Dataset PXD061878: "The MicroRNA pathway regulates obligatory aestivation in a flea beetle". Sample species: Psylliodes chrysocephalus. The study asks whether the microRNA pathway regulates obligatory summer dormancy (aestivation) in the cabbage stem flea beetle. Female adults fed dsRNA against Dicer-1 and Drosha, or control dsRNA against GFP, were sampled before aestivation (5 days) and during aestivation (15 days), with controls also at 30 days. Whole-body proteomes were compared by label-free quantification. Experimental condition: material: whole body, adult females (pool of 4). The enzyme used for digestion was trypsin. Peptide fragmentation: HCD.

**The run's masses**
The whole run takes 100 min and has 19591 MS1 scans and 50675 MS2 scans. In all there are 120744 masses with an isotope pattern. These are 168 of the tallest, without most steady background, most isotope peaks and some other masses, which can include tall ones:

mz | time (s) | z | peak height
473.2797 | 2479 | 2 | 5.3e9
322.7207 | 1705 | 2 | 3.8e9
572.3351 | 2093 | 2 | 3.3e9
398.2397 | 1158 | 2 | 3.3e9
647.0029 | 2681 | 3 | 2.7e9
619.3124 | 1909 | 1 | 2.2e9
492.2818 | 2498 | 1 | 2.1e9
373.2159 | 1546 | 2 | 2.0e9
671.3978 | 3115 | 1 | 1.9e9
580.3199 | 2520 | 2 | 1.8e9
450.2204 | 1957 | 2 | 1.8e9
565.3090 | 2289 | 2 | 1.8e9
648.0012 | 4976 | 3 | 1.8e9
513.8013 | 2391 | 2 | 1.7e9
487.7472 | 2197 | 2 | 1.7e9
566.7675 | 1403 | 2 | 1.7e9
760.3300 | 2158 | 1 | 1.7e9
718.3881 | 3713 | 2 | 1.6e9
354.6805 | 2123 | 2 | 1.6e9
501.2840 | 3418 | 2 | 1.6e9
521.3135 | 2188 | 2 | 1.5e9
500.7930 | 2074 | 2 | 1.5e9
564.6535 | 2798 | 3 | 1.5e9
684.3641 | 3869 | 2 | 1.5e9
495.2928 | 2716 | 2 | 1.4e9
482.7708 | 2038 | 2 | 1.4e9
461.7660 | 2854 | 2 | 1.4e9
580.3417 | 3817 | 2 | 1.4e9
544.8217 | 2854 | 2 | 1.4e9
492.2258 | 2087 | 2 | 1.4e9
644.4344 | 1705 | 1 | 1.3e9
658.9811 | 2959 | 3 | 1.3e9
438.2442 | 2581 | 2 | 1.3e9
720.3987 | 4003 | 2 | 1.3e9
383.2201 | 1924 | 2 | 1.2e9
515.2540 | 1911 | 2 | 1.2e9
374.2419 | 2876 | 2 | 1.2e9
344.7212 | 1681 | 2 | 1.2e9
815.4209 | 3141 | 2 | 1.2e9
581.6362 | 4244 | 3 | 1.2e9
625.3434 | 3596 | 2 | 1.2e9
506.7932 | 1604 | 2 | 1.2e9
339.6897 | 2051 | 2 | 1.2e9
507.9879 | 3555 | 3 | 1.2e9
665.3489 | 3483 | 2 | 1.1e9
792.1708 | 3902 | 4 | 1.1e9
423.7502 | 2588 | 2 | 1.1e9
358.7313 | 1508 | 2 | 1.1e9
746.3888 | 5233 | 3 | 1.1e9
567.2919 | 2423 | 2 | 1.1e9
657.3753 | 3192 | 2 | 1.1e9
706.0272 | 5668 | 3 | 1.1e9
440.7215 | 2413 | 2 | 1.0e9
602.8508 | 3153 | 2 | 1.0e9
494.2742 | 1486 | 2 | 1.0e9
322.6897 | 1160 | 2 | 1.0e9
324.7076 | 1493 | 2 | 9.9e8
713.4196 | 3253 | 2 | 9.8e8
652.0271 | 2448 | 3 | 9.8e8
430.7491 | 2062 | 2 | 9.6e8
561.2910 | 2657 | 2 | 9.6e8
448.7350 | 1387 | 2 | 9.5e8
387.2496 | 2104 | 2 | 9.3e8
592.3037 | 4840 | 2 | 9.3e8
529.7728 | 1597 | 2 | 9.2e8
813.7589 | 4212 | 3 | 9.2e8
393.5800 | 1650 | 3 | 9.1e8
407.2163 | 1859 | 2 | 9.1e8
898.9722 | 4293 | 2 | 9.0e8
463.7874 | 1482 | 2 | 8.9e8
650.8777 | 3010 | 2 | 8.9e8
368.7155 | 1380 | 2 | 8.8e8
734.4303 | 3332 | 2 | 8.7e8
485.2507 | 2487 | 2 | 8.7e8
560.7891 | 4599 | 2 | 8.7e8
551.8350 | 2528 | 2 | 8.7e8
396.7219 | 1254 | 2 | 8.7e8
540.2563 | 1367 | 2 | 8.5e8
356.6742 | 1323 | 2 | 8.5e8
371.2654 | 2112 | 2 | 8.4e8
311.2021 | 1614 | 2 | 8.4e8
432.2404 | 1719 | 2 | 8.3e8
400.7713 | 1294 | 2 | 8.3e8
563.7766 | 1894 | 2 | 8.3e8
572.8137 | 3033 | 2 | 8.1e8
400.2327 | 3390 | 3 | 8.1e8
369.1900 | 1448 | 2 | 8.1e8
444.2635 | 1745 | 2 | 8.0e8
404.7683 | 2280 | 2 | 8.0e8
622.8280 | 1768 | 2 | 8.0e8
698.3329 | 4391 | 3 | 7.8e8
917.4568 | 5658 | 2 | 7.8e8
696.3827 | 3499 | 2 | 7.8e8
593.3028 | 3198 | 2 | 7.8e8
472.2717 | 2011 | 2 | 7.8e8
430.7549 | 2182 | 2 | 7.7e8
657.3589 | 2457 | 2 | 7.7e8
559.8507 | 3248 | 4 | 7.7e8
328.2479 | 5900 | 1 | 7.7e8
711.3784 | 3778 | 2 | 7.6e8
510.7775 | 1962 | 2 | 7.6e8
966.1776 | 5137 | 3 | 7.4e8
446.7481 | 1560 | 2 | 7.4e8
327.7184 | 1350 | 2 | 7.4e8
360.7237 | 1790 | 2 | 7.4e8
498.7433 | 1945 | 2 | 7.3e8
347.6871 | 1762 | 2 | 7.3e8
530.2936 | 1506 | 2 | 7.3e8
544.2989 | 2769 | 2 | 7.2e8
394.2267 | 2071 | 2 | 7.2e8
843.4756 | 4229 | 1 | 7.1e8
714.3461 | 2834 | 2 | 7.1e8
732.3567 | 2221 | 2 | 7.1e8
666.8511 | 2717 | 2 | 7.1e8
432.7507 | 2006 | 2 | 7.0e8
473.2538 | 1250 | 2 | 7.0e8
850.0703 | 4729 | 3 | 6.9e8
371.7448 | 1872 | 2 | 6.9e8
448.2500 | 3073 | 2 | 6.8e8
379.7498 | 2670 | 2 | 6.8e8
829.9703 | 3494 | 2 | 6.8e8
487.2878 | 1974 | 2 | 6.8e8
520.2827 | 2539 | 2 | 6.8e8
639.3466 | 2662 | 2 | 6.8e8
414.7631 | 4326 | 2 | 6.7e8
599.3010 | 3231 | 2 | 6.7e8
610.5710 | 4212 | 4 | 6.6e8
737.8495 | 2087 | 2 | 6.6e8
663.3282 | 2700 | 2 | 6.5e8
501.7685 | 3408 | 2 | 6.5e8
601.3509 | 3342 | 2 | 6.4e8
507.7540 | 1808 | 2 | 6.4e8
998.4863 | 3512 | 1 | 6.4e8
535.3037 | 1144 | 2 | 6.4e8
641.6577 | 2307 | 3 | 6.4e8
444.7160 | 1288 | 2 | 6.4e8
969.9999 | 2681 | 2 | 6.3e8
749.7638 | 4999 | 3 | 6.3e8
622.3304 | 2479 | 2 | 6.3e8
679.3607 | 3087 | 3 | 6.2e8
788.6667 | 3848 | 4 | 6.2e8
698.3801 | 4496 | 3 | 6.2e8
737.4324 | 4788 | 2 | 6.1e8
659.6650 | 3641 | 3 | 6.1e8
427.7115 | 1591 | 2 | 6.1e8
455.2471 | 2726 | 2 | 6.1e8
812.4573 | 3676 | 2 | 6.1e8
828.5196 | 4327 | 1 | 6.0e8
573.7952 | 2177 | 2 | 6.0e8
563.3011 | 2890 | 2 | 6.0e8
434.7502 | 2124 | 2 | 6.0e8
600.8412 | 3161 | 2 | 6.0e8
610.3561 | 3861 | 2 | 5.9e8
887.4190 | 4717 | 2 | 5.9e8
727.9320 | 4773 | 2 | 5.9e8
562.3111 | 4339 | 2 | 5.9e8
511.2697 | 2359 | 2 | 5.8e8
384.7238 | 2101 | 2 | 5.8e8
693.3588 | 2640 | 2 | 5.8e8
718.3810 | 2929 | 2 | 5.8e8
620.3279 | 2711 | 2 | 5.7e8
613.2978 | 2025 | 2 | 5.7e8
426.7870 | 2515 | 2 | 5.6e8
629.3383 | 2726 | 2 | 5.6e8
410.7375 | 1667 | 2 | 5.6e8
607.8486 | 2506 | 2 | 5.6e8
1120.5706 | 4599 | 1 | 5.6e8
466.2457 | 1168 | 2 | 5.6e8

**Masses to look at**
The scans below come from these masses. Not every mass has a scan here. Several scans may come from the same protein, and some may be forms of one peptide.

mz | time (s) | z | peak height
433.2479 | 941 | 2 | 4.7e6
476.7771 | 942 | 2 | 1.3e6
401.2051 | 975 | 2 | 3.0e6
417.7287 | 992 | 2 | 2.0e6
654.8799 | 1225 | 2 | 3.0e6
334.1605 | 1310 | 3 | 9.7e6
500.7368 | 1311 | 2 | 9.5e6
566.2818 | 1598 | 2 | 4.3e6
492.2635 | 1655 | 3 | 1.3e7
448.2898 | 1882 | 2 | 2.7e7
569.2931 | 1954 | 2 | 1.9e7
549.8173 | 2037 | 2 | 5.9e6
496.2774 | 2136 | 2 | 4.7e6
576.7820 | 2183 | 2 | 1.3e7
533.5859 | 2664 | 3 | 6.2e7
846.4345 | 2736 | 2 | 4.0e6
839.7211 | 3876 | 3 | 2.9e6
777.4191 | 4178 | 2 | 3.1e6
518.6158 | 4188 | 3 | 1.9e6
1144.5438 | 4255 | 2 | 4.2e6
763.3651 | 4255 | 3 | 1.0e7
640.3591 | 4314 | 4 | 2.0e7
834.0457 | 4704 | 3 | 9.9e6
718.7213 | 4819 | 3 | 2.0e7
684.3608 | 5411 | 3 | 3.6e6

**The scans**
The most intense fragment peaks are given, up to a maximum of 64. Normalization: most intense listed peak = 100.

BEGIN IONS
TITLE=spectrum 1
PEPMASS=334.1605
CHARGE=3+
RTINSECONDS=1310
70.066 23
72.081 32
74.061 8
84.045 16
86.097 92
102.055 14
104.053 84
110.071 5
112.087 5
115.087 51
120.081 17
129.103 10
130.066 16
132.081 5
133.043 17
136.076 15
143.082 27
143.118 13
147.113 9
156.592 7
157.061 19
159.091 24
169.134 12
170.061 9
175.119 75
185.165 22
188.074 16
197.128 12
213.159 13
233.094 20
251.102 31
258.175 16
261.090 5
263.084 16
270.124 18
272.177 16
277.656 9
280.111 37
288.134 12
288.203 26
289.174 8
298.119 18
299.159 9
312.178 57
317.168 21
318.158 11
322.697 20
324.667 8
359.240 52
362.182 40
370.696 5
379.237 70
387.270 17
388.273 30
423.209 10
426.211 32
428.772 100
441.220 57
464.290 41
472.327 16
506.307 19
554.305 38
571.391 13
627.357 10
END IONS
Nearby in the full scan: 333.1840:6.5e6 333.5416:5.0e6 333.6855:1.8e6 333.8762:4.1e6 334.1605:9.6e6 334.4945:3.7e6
Peptide call: MEWIEHR (secure, 99%)
Interpreted peaks: y_1 at 175.119 | y_2 at 312.178 | y_2^2 at 156.592 | y_3 at 441.220 | y_4 at 554.305 | y_4^2 at 277.656 | y_5^2 at 370.696 | b_2 at 261.090 | y_3-H2O at 423.209 | y_5-NH3^2 at 362.182 | y_6-H2O^2 at 426.211 | a_2 at 233.094 | imm(E-H2O) at 84.045 | imm(L/I) at 86.097 | imm(E) at 102.055 | imm(M) at 104.053 | imm(H) at 110.071 | imm(R-NH3) at 112.087 | imm(W) at 159.091

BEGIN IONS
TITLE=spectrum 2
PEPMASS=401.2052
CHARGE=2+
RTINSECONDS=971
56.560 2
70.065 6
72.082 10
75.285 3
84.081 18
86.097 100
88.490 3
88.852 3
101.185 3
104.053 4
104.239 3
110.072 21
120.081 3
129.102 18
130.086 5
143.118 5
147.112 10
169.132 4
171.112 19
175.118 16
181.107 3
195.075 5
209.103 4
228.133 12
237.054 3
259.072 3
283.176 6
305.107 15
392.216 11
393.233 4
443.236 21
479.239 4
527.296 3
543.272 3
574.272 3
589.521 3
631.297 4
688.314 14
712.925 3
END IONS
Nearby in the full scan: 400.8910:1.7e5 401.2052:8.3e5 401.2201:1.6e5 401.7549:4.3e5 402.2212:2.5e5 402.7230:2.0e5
Peptide call: LGGMGGGPR (secure, 99%)
Interpreted peaks: y_1 at 175.118 | y_5 at 443.236 | y_6 at 574.272 | y_7 at 631.297 | y_8 at 688.314 | b_2 at 171.112 | b_3 at 228.133 | a_2 at 143.118 | imm(P) at 70.065 | imm(L/I) at 86.097 | imm(M) at 104.053

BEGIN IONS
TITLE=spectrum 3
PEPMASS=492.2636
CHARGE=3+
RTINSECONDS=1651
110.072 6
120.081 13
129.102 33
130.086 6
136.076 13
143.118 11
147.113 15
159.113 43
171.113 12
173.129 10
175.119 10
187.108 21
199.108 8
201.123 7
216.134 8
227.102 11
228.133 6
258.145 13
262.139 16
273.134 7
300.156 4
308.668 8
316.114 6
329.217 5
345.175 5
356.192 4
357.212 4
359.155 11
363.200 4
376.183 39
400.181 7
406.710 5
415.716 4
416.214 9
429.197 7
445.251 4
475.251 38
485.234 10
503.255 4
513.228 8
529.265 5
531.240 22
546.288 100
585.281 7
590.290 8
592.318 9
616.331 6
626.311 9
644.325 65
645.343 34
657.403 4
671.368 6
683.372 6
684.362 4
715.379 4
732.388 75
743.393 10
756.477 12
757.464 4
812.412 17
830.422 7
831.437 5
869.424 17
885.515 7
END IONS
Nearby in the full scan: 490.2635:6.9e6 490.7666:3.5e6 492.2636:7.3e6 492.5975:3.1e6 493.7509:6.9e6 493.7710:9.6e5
Peptide call: LTNSVETLDKPEK selected as M+1 (outside chance, 25%); else anything else (favoured, 75%)
Interpreted peaks: y_1 at 147.113 | y_3^2 at 187.108 | y_5 at 616.331 | y_5^2 at 308.668 | b_4 at 416.214 | b_6 at 644.325 | y_1-H2O at 129.102 | y_1-NH3 at 130.086 | y_2-H2O at 258.145 | y_5-NH3^2 at 300.156 | b_6-H2O at 626.311

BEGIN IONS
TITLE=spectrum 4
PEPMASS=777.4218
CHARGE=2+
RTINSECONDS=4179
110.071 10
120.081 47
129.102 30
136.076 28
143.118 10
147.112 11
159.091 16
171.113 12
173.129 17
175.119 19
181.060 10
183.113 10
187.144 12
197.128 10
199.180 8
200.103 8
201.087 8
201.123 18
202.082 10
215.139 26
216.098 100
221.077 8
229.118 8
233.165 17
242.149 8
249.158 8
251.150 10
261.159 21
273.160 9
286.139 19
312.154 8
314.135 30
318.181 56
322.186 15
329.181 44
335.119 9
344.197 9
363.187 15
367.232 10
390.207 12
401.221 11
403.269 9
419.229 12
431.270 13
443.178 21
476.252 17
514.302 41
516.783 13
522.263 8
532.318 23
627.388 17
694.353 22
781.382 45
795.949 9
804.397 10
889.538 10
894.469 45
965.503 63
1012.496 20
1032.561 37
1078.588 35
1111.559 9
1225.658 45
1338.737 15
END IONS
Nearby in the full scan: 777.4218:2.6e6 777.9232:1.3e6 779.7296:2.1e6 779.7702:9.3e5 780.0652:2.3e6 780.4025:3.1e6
Peptide call: SQIFLALSTAAEFR (secure, 99%)
Interpreted peaks: y_1 at 175.119 | y_2 at 322.186 | y_4 at 522.263 | y_6 at 694.353 | y_7 at 781.382 | y_8 at 894.469 | y_9 at 965.503 | y_10 at 1078.588 | y_11 at 1225.658 | y_12 at 1338.737 | b_2 at 216.098 | b_3 at 329.181 | b_4 at 476.252 | b_10 at 1032.561 | b_3-NH3 at 312.154 | internal LS-CO at 173.129 | internal LS-H2O at 183.113 | internal AE at 201.087 | internal LS at 201.123 | internal IF-CO at 233.165 | internal QI at 242.149 | internal IF at 261.159 | imm(F) at 120.081

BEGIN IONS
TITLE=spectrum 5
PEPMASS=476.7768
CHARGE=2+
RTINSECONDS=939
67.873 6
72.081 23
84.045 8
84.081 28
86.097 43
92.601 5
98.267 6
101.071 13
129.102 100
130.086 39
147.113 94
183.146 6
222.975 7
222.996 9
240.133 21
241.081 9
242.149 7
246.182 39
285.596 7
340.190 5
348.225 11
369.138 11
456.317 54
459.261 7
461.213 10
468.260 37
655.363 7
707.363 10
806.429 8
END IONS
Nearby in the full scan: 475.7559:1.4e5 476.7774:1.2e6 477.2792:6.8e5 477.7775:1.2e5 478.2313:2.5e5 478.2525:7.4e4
Peptide call: (-17.03)-QEQKPIVK (secure, 98%)
Interpreted peaks: y_1 at 147.113 | y_2 at 246.182 | y_4 at 456.317 | b_2 at 241.081 | b_3 at 369.138 | b_6 at 707.363 | b_7 at 806.429 | y_1-H2O at 129.102 | y_1-NH3 at 130.086 | y_6-NH3^2 at 348.225 | a_1 at 84.045 | precursor-NH3^2 at 468.260 | imm(V) at 72.081 | imm(K-NH3) at 84.081 | imm(L/I) at 86.097 | imm(Q) at 101.071

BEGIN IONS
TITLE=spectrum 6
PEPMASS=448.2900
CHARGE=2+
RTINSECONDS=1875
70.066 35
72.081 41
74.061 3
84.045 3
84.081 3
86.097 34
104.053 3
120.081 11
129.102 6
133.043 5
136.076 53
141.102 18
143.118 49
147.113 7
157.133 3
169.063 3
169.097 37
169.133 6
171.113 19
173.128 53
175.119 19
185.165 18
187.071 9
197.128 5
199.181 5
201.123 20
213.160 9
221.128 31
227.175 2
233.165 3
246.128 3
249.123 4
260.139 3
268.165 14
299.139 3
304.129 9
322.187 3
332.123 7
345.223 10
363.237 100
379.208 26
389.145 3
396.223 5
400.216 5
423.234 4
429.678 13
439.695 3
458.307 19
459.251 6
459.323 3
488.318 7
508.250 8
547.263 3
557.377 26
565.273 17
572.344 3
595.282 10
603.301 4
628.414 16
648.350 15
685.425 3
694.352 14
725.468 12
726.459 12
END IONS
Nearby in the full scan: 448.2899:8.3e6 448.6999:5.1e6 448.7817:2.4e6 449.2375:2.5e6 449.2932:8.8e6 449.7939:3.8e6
Peptide call: not identified

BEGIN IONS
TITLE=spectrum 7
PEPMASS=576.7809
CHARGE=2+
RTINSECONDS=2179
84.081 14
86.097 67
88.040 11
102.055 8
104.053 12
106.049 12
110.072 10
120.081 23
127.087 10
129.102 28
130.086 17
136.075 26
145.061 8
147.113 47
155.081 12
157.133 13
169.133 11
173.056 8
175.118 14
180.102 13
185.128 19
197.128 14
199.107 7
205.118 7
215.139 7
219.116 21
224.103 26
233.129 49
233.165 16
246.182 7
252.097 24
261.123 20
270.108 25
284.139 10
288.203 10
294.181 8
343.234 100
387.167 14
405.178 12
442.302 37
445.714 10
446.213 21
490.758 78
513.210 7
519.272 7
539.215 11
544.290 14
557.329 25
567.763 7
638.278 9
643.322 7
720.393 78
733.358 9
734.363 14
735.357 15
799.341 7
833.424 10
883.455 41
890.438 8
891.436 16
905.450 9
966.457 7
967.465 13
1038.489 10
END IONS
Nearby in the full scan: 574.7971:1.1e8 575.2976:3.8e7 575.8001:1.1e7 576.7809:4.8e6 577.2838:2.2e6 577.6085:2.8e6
Peptide call: DGPYYDVPVK (secure, 99%)
Interpreted peaks: y_1 at 147.113 | y_2 at 246.182 | y_3 at 343.234 | y_4 at 442.302 | y_5 at 557.329 | y_6 at 720.393 | y_7 at 883.455 | y_8^2 at 490.758 | y_9^2 at 519.272 | b_2 at 173.056 | b_3 at 270.108 | y_1-H2O at 129.102 | y_1-NH3 at 130.086 | b_3-H2O at 252.097 | a_1 at 88.040 | a_2 at 145.061 | internal GP-CO at 127.087 | internal GP at 155.081 | internal VP-CO at 169.133 | internal VP at 197.128 | internal PY-CO at 233.129 | internal PY at 261.123 | internal PYYD at 539.215 | internal PYYDV at 638.278 | imm(K-NH3) at 84.081 | imm(Y) at 136.075

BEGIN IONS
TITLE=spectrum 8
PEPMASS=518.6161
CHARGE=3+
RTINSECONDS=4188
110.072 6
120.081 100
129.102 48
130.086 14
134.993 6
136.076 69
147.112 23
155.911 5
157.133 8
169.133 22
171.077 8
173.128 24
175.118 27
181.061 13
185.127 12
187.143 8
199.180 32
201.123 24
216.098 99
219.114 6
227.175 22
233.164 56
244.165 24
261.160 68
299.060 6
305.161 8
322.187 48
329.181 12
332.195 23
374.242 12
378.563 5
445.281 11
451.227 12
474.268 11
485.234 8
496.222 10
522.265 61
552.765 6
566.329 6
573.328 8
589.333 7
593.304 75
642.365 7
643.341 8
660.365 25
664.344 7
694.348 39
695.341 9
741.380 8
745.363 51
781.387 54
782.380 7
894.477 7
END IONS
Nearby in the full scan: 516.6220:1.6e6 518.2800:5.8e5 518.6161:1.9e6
The same neutral mass as scan 4, in a different charge state and at about the same time. The peaks in common include that scan's b_2, b_3, y_1, y_2, y_4, y_6 and y_7.
Peptide call: SQIFLALSTAAEFR (secure, 99%)
Interpreted peaks: y_1 at 175.118 | y_2 at 322.187 | y_3 at 451.227 | y_4 at 522.265 | y_5 at 593.304 | y_6 at 694.348 | y_7 at 781.387 | b_2 at 216.098 | b_3 at 329.181 | b_5 at 589.333 | b_6 at 660.365 | y_2-NH3 at 305.161 | b_6-H2O at 642.365 | b_6-NH3 at 643.341 | internal LA-CO at 157.133 | internal LS-CO at 173.128 | internal LA at 185.127 | internal LS at 201.123 | internal IF-CO at 233.164 | internal IF at 261.160 | internal FLA at 332.195 | internal IFL at 374.242 | internal IFLA at 445.281 | imm(F) at 120.081

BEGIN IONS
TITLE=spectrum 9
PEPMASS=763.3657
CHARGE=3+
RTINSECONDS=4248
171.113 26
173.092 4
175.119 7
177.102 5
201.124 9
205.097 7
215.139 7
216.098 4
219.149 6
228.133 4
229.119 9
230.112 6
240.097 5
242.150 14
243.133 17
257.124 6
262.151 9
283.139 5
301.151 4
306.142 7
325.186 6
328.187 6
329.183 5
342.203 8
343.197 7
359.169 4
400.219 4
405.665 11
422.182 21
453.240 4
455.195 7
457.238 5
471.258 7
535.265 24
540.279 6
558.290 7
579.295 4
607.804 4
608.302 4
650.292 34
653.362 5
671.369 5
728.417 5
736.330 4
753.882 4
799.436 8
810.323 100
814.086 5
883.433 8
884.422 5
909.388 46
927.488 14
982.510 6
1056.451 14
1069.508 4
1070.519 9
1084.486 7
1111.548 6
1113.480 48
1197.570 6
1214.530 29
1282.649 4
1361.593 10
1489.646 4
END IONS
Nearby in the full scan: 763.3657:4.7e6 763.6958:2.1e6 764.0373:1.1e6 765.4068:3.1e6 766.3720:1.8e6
Peptide call: AVATQSLQQFTGFVC(+57.02)DIC(+57.02)SR (secure, 99%)
Interpreted peaks: y_1 at 175.119 | y_2 at 262.151 | y_3 at 422.182 | y_4 at 535.265 | y_5 at 650.292 | y_6 at 810.323 | y_6^2 at 405.665 | y_7 at 909.388 | y_7^2 at 455.195 | y_8 at 1056.451 | y_9 at 1113.480 | y_10 at 1214.530 | y_11 at 1361.593 | y_12 at 1489.646 | b_2 at 171.113 | b_3 at 242.150 | b_4 at 343.197 | b_5 at 471.258 | b_6 at 558.290 | b_7 at 671.369 | b_8 at 799.436 | b_9 at 927.488 | y_12-H2O^2 at 736.330 | b_4-H2O at 325.186 | b_6-H2O at 540.279 | b_7-H2O at 653.362 | internal AT at 173.092 | internal GF-CO at 177.102 | internal SL at 201.124 | internal GF at 205.097 | internal QS at 216.098 | internal DI at 229.119 | internal TQ at 230.112 | internal QQ at 257.124 | internal ATQ-H2O at 283.139 | internal ATQ at 301.151 | internal FTG at 306.142 | internal QSL at 329.183 | internal VATQ at 400.219 | internal QSLQ at 457.238

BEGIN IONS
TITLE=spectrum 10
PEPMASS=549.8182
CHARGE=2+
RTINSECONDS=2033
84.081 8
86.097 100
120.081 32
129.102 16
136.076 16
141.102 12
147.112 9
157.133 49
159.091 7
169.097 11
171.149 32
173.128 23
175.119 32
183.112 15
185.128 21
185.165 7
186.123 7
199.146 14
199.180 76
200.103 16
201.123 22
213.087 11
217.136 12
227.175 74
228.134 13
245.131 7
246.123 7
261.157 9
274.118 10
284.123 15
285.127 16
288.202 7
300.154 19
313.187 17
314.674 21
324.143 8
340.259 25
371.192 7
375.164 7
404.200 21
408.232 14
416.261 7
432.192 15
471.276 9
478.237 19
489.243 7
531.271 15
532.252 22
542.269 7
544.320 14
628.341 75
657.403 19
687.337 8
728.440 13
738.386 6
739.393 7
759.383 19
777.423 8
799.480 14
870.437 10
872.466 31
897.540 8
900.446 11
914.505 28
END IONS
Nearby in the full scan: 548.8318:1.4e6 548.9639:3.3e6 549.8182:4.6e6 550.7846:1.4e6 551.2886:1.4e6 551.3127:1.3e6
Peptide call: ALDAALQIQR (secure, 99%)
Interpreted peaks: y_1 at 175.119 | y_3 at 416.261 | y_4 at 544.320 | y_5 at 657.403 | y_6 at 728.440 | y_7 at 799.480 | y_8 at 914.505 | b_2 at 185.128 | b_3 at 300.154 | b_4 at 371.192 | a_2 at 157.133 | internal ALQ at 313.187 | imm(L/I) at 86.097

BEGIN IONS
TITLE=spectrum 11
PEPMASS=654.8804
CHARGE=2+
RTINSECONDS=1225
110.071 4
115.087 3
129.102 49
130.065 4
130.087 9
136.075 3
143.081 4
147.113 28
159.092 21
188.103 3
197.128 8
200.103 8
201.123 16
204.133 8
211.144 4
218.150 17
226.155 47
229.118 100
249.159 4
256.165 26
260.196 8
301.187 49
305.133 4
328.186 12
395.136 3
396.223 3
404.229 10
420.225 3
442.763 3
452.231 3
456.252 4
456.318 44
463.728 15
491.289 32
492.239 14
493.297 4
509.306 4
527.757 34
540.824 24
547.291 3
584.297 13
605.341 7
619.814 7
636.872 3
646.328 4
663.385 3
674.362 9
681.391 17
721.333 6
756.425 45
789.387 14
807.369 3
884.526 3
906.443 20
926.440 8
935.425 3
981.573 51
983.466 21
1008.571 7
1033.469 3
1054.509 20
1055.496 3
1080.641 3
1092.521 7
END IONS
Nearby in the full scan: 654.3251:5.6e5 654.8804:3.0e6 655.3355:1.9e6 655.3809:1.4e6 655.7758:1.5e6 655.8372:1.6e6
Peptide call: VEVPKPVASTPGK (secure, 99%)
Interpreted peaks: y_1 at 147.113 | y_2 at 204.133 | y_3 at 301.187 | y_8 at 756.425 | y_9 at 884.526 | y_9^2 at 442.763 | y_10 at 981.573 | y_10^2 at 491.289 | y_11 at 1080.641 | y_11^2 at 540.824 | y_12^2 at 605.341 | b_2 at 229.118 | b_3 at 328.186 | b_10 at 1008.571 | y_1-H2O at 129.102 | y_1-NH3 at 130.087 | a_2 at 201.123 | internal VP at 197.128 | internal PK at 226.155
Probable second peptide in the scan: AAIAGHDGNVWAK [z=2] - b_2 at 143.081 | y_2 at 218.150 | b_3 at 256.165 | y_3 at 404.229 | y_6 at 674.362 | y_7 at 789.387 | b_9 at 807.369 | b_10 at 906.443 | y_9 at 983.466 | y_10 at 1054.509 | b_11 at 1092.521

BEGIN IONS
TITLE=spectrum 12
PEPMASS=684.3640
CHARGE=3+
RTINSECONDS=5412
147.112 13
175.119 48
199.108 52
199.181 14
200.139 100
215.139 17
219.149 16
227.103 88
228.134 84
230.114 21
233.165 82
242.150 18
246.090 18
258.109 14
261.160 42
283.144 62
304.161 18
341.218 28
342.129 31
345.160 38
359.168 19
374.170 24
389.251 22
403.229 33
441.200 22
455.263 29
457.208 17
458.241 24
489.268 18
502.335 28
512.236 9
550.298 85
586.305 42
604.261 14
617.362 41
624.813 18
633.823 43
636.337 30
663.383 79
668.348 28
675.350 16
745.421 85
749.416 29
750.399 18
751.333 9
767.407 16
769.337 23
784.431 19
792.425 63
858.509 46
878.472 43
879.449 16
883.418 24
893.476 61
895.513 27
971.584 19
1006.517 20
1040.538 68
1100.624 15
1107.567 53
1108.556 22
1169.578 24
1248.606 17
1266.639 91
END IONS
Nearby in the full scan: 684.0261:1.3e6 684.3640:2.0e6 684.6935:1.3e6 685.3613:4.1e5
Peptide call: NILNMVVPEFTELFVER selected as M+1 (secure, 99%)
Interpreted peaks: y_1 at 175.119 | y_2 at 304.161 | y_3 at 403.229 | y_4 at 550.298 | y_5 at 663.383 | y_6 at 792.425 | y_7 at 893.476 | y_8 at 1040.538 | y_9 at 1169.578 | y_10 at 1266.639 | y_10^2 at 633.823 | b_2 at 228.134 | b_3 at 341.218 | b_4 at 455.263 | b_5 at 586.305 | b_7 at 784.431 | y_10-H2O^2 at 624.813 | b_6-NH3 at 668.348 | b_7-NH3 at 767.407 | a_2 at 200.139 | internal PE-CO at 199.108 | internal PE at 227.103 | internal LF-CO at 233.165 | internal NM at 246.090 | internal LF at 261.160 | internal NMV at 345.160 | internal PEF at 374.170 | internal LNMV at 458.241 | internal ELFV at 489.268 | internal PEFTE at 604.261

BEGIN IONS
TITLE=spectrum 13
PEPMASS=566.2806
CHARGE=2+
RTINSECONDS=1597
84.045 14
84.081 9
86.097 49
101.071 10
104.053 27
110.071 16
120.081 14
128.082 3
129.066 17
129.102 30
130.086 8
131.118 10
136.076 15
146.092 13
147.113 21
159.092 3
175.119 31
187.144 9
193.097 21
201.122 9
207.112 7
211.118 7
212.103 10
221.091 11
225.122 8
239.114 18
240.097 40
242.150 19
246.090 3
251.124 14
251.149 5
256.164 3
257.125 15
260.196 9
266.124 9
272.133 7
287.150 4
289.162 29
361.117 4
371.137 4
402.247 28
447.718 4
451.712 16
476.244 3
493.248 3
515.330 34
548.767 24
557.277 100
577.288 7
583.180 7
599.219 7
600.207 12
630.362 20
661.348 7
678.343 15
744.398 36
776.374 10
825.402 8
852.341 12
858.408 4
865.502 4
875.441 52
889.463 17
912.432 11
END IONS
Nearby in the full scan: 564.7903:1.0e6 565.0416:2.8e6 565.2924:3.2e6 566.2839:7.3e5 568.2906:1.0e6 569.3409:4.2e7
Peptide call: QQMNDLLNR (secure, 99%)
Interpreted peaks: y_1 at 175.119 | y_2 at 289.162 | y_3 at 402.247 | y_4 at 515.330 | y_5 at 630.362 | y_6 at 744.398 | y_7 at 875.441 | b_2 at 257.125 | y_2-NH3 at 272.133 | y_7-NH3 at 858.408 | y_8-H2O^2 at 493.248 | b_2-H2O at 239.114 | b_2-NH3 at 240.097 | b_3-NH3 at 371.137 | b_5-H2O at 599.219 | b_5-NH3 at 600.207 | b_7-H2O at 825.402 | a_1 at 101.071 | precursor-H2O^2 at 557.277 | internal MN at 246.090 | internal MND at 361.117 | imm(Q-NH3) at 84.045 | imm(L/I) at 86.097 | imm(M) at 104.053

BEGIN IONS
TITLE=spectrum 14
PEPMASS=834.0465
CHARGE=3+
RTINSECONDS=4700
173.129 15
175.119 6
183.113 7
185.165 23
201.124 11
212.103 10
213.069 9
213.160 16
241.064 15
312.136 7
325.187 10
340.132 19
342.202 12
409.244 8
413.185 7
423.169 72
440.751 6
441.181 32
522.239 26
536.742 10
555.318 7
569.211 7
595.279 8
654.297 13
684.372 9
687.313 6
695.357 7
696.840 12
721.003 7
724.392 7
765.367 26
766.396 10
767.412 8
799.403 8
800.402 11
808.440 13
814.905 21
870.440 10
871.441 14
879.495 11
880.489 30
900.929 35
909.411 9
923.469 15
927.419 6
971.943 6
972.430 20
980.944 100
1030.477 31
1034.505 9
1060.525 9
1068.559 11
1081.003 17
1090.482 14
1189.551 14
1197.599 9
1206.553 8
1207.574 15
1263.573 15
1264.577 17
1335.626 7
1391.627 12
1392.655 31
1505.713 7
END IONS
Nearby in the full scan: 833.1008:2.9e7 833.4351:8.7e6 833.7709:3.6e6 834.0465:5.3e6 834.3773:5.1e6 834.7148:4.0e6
Peptide call: unknown

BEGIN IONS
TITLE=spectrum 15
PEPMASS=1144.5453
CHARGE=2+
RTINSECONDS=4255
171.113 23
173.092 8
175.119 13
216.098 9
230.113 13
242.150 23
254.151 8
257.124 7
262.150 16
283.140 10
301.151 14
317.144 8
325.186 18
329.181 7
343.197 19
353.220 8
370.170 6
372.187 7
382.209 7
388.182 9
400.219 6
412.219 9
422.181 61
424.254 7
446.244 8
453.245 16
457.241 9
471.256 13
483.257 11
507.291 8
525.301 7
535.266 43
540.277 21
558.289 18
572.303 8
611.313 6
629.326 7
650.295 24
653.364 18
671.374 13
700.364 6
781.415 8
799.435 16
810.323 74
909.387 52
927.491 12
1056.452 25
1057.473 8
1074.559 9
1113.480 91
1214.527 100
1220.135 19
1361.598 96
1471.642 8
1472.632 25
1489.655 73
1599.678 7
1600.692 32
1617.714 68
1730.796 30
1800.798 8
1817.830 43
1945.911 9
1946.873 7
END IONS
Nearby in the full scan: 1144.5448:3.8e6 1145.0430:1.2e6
The same neutral mass as scan 9, in a different charge state and at about the same time. Shared peaks include that scan's y_5, y_6, y_7, y_8, y_9, y_10, y_11 and y_12.
Peptide call: AVATQSLQQFTGFVC(+57.02)DIC(+57.02)SR (secure, 99%)
Interpreted peaks: y_1 at 175.119 | y_2 at 262.150 | y_3 at 422.181 | y_4 at 535.266 | y_5 at 650.295 | y_6 at 810.323 | y_7 at 909.387 | y_8 at 1056.452 | y_9 at 1113.480 | y_10 at 1214.527 | y_11 at 1361.598 | y_12 at 1489.655 | y_13 at 1617.714 | y_14 at 1730.796 | y_15 at 1817.830 | b_2 at 171.113 | b_3 at 242.150 | b_4 at 343.197 | b_5 at 471.256 | b_6 at 558.289 | b_7 at 671.374 | b_8 at 799.435 | b_9 at 927.491 | b_10 at 1074.559 | y_12-H2O at 1471.642 | y_12-NH3 at 1472.632 | y_13-NH3 at 1600.692 | y_15-NH3 at 1800.798 | b_4-H2O at 325.186 | b_5-H2O at 453.245 | b_6-H2O at 540.277 | b_7-H2O at 653.364 | b_8-H2O at 781.415 | internal AT at 173.092 | internal QS at 216.098 | internal TQ at 230.113 | internal QQ at 257.124 | internal ATQ-H2O at 283.140 | internal ATQ at 301.151 | internal TQS at 317.144 | internal QSL at 329.181 | internal ATQS at 388.182 | internal VATQ at 400.219 | internal QSLQ at 457.241

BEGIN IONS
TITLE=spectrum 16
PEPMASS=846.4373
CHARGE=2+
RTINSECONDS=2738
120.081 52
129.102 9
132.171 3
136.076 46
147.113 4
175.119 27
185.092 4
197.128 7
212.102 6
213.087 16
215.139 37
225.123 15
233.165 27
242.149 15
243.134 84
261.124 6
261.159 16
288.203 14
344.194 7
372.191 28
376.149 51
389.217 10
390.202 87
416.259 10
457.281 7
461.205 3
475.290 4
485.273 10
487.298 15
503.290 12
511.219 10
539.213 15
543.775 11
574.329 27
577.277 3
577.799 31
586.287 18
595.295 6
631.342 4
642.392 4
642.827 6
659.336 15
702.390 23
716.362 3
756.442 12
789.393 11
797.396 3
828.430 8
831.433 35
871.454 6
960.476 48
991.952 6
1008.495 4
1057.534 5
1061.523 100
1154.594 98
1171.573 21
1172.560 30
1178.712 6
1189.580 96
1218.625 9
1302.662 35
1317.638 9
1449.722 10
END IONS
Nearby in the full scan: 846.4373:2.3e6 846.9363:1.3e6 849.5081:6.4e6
Peptide call: ELFIQTEEQSAQLR (secure, 99%)
Interpreted peaks: y_1 at 175.119 | y_2 at 288.203 | y_3 at 416.259 | y_4 at 487.298 | y_5 at 574.329 | y_6 at 702.390 | y_7 at 831.433 | y_8 at 960.476 | y_9 at 1061.523 | y_10 at 1189.580 | y_10^2 at 595.295 | y_11 at 1302.662 | y_12 at 1449.722 | b_2 at 243.134 | b_3 at 390.202 | b_4 at 503.290 | b_5 at 631.342 | y_10-H2O at 1171.573 | y_10-NH3 at 1172.560 | y_10-H2O^2 at 586.287 | y_11-H2O^2 at 642.827 | y_12-H2O^2 at 716.362 | b_2-H2O at 225.123 | b_3-H2O at 372.191 | b_4-H2O at 485.273 | a_2 at 215.139 | a_4 at 475.290 | internal LF-CO at 233.165 | internal IQ at 242.149 | internal LF at 261.159 | internal FIQ at 389.217 | imm(F) at 120.081
Probable second peptide in the scan: DPYYPWDNPELKR [z=2] - b_2 at 213.087 | b_3 at 376.149 | b_4 at 539.213 | y_5 at 642.392 | y_9 at 1154.594

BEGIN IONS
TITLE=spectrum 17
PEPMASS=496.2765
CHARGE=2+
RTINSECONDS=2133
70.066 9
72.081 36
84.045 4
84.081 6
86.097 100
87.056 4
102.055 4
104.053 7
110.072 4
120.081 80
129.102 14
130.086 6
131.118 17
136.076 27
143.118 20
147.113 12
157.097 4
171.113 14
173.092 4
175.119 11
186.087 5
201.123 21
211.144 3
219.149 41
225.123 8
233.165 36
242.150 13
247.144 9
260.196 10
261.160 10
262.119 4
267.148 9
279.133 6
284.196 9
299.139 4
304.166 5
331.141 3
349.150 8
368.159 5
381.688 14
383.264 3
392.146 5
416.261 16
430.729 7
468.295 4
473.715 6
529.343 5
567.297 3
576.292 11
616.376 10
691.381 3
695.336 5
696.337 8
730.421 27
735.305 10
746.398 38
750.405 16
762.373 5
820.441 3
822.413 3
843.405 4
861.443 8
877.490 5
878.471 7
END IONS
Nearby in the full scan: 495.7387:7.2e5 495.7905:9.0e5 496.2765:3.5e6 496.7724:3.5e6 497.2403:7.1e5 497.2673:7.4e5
Peptide call: LQEDFVLK (secure, 98%)
Interpreted peaks: y_1 at 147.113 | y_2 at 260.196 | y_6 at 750.405 | b_2 at 242.150 | y_1-H2O at 129.102 | y_1-NH3 at 130.086 | y_7-NH3 at 861.443 | y_7-H2O^2 at 430.729 | b_2-NH3 at 225.123 | internal EDF at 392.146 | imm(V) at 72.081 | imm(E-H2O) at 84.045 | imm(K-NH3) at 84.081 | imm(L/I) at 86.097 | imm(E) at 102.055 | imm(F) at 120.081
Probable second peptide in the scan: LFNSLAVAR [z=2] - y_1 at 175.119 | b_2 at 261.160 | y_4 at 416.261 | y_5 at 529.343 | y_6 at 616.376 | y_7 at 730.421 | y_8 at 877.490

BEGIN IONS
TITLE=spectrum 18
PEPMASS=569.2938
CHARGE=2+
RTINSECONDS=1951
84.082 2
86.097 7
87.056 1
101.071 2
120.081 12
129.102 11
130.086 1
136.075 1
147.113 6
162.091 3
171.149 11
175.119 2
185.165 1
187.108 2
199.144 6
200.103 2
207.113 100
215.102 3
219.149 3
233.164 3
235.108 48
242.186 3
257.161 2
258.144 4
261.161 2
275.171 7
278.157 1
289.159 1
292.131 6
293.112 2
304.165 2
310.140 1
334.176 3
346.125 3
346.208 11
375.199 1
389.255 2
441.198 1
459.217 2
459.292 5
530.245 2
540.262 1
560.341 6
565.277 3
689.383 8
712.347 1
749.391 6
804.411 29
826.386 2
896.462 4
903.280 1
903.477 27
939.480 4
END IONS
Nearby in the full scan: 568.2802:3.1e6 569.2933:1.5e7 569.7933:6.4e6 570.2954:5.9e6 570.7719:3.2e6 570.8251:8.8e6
Peptide call: SFVDETLAQK (secure, 99%)
Interpreted peaks: y_1 at 147.113 | y_2 at 275.171 | y_3 at 346.208 | y_4 at 459.292 | y_5 at 560.341 | y_6 at 689.383 | y_7 at 804.411 | y_8 at 903.477 | b_2 at 235.108 | b_3 at 334.176 | y_1-H2O at 129.102 | y_1-NH3 at 130.086 | y_2-H2O at 257.161 | y_2-NH3 at 258.144 | a_2 at 207.113 | internal VD-CO at 187.108 | internal AQ at 200.103 | internal VD at 215.102 | internal DET at 346.125 | imm(K-NH3) at 84.082 | imm(L/I) at 86.097 | imm(Q) at 101.071 | imm(F) at 120.081

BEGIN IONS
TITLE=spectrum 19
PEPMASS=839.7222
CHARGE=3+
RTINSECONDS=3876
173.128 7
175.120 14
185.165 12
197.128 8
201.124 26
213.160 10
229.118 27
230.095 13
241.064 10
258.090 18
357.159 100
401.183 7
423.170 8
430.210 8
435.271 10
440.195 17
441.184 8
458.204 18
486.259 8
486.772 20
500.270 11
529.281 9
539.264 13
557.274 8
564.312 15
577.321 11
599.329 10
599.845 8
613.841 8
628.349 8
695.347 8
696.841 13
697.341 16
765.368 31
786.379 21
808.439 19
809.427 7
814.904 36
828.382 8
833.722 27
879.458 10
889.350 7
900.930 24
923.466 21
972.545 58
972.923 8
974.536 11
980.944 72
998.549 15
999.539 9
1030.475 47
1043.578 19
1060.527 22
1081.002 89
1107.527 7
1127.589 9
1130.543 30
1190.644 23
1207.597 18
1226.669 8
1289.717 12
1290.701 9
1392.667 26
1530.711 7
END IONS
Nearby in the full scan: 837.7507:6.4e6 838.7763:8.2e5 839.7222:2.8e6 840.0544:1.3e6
Peptide call: C(+57.02)PVTVC(+57.02)GDVHGQFHDLMELFR (secure, 99%)
Interpreted peaks: y_1 at 175.120 | y_3 at 435.271 | y_4 at 564.312 | y_5 at 695.347 | y_6 at 808.439 | y_7 at 923.466 | y_8 at 1060.527 | y_9 at 1207.597 | y_11 at 1392.667 | y_11^2 at 696.841 | y_12^2 at 765.368 | y_13^2 at 814.904 | y_15^2 at 900.930 | y_16^2 at 980.944 | y_17^2 at 1030.475 | y_18^2 at 1081.002 | y_19^2 at 1130.543 | y_20^3 at 786.379 | b_2 at 258.090 | b_3 at 357.159 | b_4 at 458.204 | b_5 at 557.274 | b_8 at 889.350 | b_4-H2O at 440.195 | b_5-H2O at 539.264 | a_2 at 230.095 | a_4 at 430.210 | a_5 at 529.281 | precursor-H2O^3 at 833.722 | internal VT-CO at 173.128 | internal PV at 197.128 | internal VT at 201.124 | internal DL at 229.118 | y_11^2 isotope at 697.341

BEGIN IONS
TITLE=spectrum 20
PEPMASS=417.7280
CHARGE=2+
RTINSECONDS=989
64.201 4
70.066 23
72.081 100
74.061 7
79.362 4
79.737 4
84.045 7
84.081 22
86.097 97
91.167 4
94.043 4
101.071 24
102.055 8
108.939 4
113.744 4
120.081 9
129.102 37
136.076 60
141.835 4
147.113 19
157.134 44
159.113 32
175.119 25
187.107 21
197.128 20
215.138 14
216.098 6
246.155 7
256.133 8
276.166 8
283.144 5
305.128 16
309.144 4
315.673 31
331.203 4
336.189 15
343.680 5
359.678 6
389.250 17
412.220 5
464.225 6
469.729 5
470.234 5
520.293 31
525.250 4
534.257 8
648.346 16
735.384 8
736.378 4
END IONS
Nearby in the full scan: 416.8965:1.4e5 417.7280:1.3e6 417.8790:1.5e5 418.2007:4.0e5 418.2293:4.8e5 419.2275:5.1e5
Peptide call: VSQMITR (secure, 99%)
Interpreted peaks: y_1 at 175.119 | y_2 at 276.166 | y_3 at 389.250 | y_4 at 520.293 | y_5 at 648.346 | y_6 at 735.384 | b_2 at 187.107 | y_5-H2O^2 at 315.673 | y_6-NH3^2 at 359.678 | a_2 at 159.113 | internal IT-H2O at 197.128 | internal IT at 215.138 | internal SQ at 216.098 | imm(V) at 72.081 | imm(T) at 74.061 | imm(Q-NH3) at 84.045 | imm(L/I) at 86.097 | imm(Q) at 101.071

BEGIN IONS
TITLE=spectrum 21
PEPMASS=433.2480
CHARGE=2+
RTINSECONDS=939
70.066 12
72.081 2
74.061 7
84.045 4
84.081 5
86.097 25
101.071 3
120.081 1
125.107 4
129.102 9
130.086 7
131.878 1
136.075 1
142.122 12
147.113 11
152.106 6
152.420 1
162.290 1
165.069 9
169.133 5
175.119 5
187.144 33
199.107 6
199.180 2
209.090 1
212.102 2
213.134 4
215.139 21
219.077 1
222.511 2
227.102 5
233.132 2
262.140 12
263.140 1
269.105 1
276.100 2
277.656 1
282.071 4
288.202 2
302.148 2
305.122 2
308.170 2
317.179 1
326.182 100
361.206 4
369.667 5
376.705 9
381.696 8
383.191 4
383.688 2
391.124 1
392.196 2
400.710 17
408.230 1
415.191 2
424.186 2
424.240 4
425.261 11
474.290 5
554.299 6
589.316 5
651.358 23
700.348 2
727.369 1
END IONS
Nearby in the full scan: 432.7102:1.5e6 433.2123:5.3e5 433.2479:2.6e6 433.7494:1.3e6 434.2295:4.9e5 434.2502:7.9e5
Peptide call: LTPEHLR (secure, 99%)
Interpreted peaks: y_1 at 175.119 | y_2 at 288.202 | y_3 at 425.261 | y_4 at 554.299 | y_4^2 at 277.656 | y_5 at 651.358 | y_5^2 at 326.182 | y_6^2 at 376.705 | b_2 at 215.139 | y_3-NH3 at 408.230 | y_5-H2O^2 at 317.179 | a_2 at 187.144 | precursor-H2O^2 at 424.240 | internal TP at 199.107 | internal PE-H2O at 209.090 | internal PE at 227.102 | imm(P) at 70.066 | imm(T) at 74.061 | imm(E-H2O) at 84.045 | imm(L/I) at 86.097

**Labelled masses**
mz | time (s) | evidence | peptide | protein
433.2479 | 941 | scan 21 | LTPEHLR | C2H2-type domain-containing protein (A0A9P0CY45)
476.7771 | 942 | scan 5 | (-17.03)-QEQKPIVK | C2H2-type domain-containing protein (A0A9P0CY45)
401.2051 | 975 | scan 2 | LGGMGGGPR | C2H2-type domain-containing protein (A0A9P0CY45)
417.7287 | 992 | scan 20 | VSQMITR | Transcriptional activator protein Pur-alpha (A0A9P0D099)
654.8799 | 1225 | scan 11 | VEVPKPVASTPGK | C2H2-type domain-containing protein (A0A9P0CY45)
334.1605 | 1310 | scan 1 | MEWIEHR | C2H2-type domain-containing protein (A0A9P0CY45)
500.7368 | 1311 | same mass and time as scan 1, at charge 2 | MEWIEHR | C2H2-type domain-containing protein (A0A9P0CY45)
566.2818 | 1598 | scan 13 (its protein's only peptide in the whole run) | QQMNDLLNR | Icarapin-like (A0A9P0CR98) (rests on one peptide)
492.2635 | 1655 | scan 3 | LTNSVETLDKPEK selected as M+1 (only a guess) | Serine/threonine-protein phosphatase (A0A9P0GHL6), if the peptide is right
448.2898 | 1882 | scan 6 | unknown | -
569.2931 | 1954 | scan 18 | SFVDETLAQK | C2H2-type domain-containing protein (A0A9P0CY45)
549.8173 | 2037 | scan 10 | ALDAALQIQR | GYF domain-containing protein (A0A9P0CF71)
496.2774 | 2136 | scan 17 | LQEDFVLK | GYF domain-containing protein (A0A9P0CF71)
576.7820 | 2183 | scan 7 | DGPYYDVPVK | C2H2-type domain-containing protein (A0A9P0CY45)
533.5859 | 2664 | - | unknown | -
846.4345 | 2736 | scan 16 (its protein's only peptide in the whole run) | ELFIQTEEQSAQLR | OPA3-like protein (A0A9P0D326) (rests on one peptide)
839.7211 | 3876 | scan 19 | C(+57.02)PVTVC(+57.02)GDVHGQFHDLMELFR | Serine/threonine-protein phosphatase (A0A9P0GHL6)
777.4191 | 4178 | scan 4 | SQIFLALSTAAEFR | Transcriptional activator protein Pur-alpha (A0A9P0D099)
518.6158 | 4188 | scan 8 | SQIFLALSTAAEFR | Transcriptional activator protein Pur-alpha (A0A9P0D099)
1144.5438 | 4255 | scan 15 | AVATQSLQQFTGFVC(+57.02)DIC(+57.02)SR | C2H2-type domain-containing protein (A0A9P0CY45)
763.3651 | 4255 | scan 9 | AVATQSLQQFTGFVC(+57.02)DIC(+57.02)SR | C2H2-type domain-containing protein (A0A9P0CY45)
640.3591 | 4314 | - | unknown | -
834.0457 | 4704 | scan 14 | unknown | -
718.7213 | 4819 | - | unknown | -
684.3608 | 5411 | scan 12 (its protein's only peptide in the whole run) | NILNMVVPEFTELFVER selected as M+1 | Cation-transporting ATPase 13A1 (A0A9P0CSA9) (rests on one peptide)

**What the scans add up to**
- Scans 1, 2, 5, 7, 9, 11, 15, 18 and 21: 8 peptides of C2H2-type domain-containing protein (PSYICH_LOCUS9423, A0A9P0CY45). These scans cover residues 6-14, 179-188, 308-321, 389-418 and 520-540 of its 595 residues.
- Scans 4, 8 and 20: 2 peptides of Transcriptional activator protein Pur-alpha (PSYICH_LOCUS11901, A0A9P0D099). These scans cover residues 74-87 and 141-147 of its 280 residues.
- Scans 10 and 17: 2 peptides of GYF domain-containing protein (PSYICH_LOCUS213, A0A9P0CF71). These scans cover residues 428-435 and 995-1004 of its 1300 residues.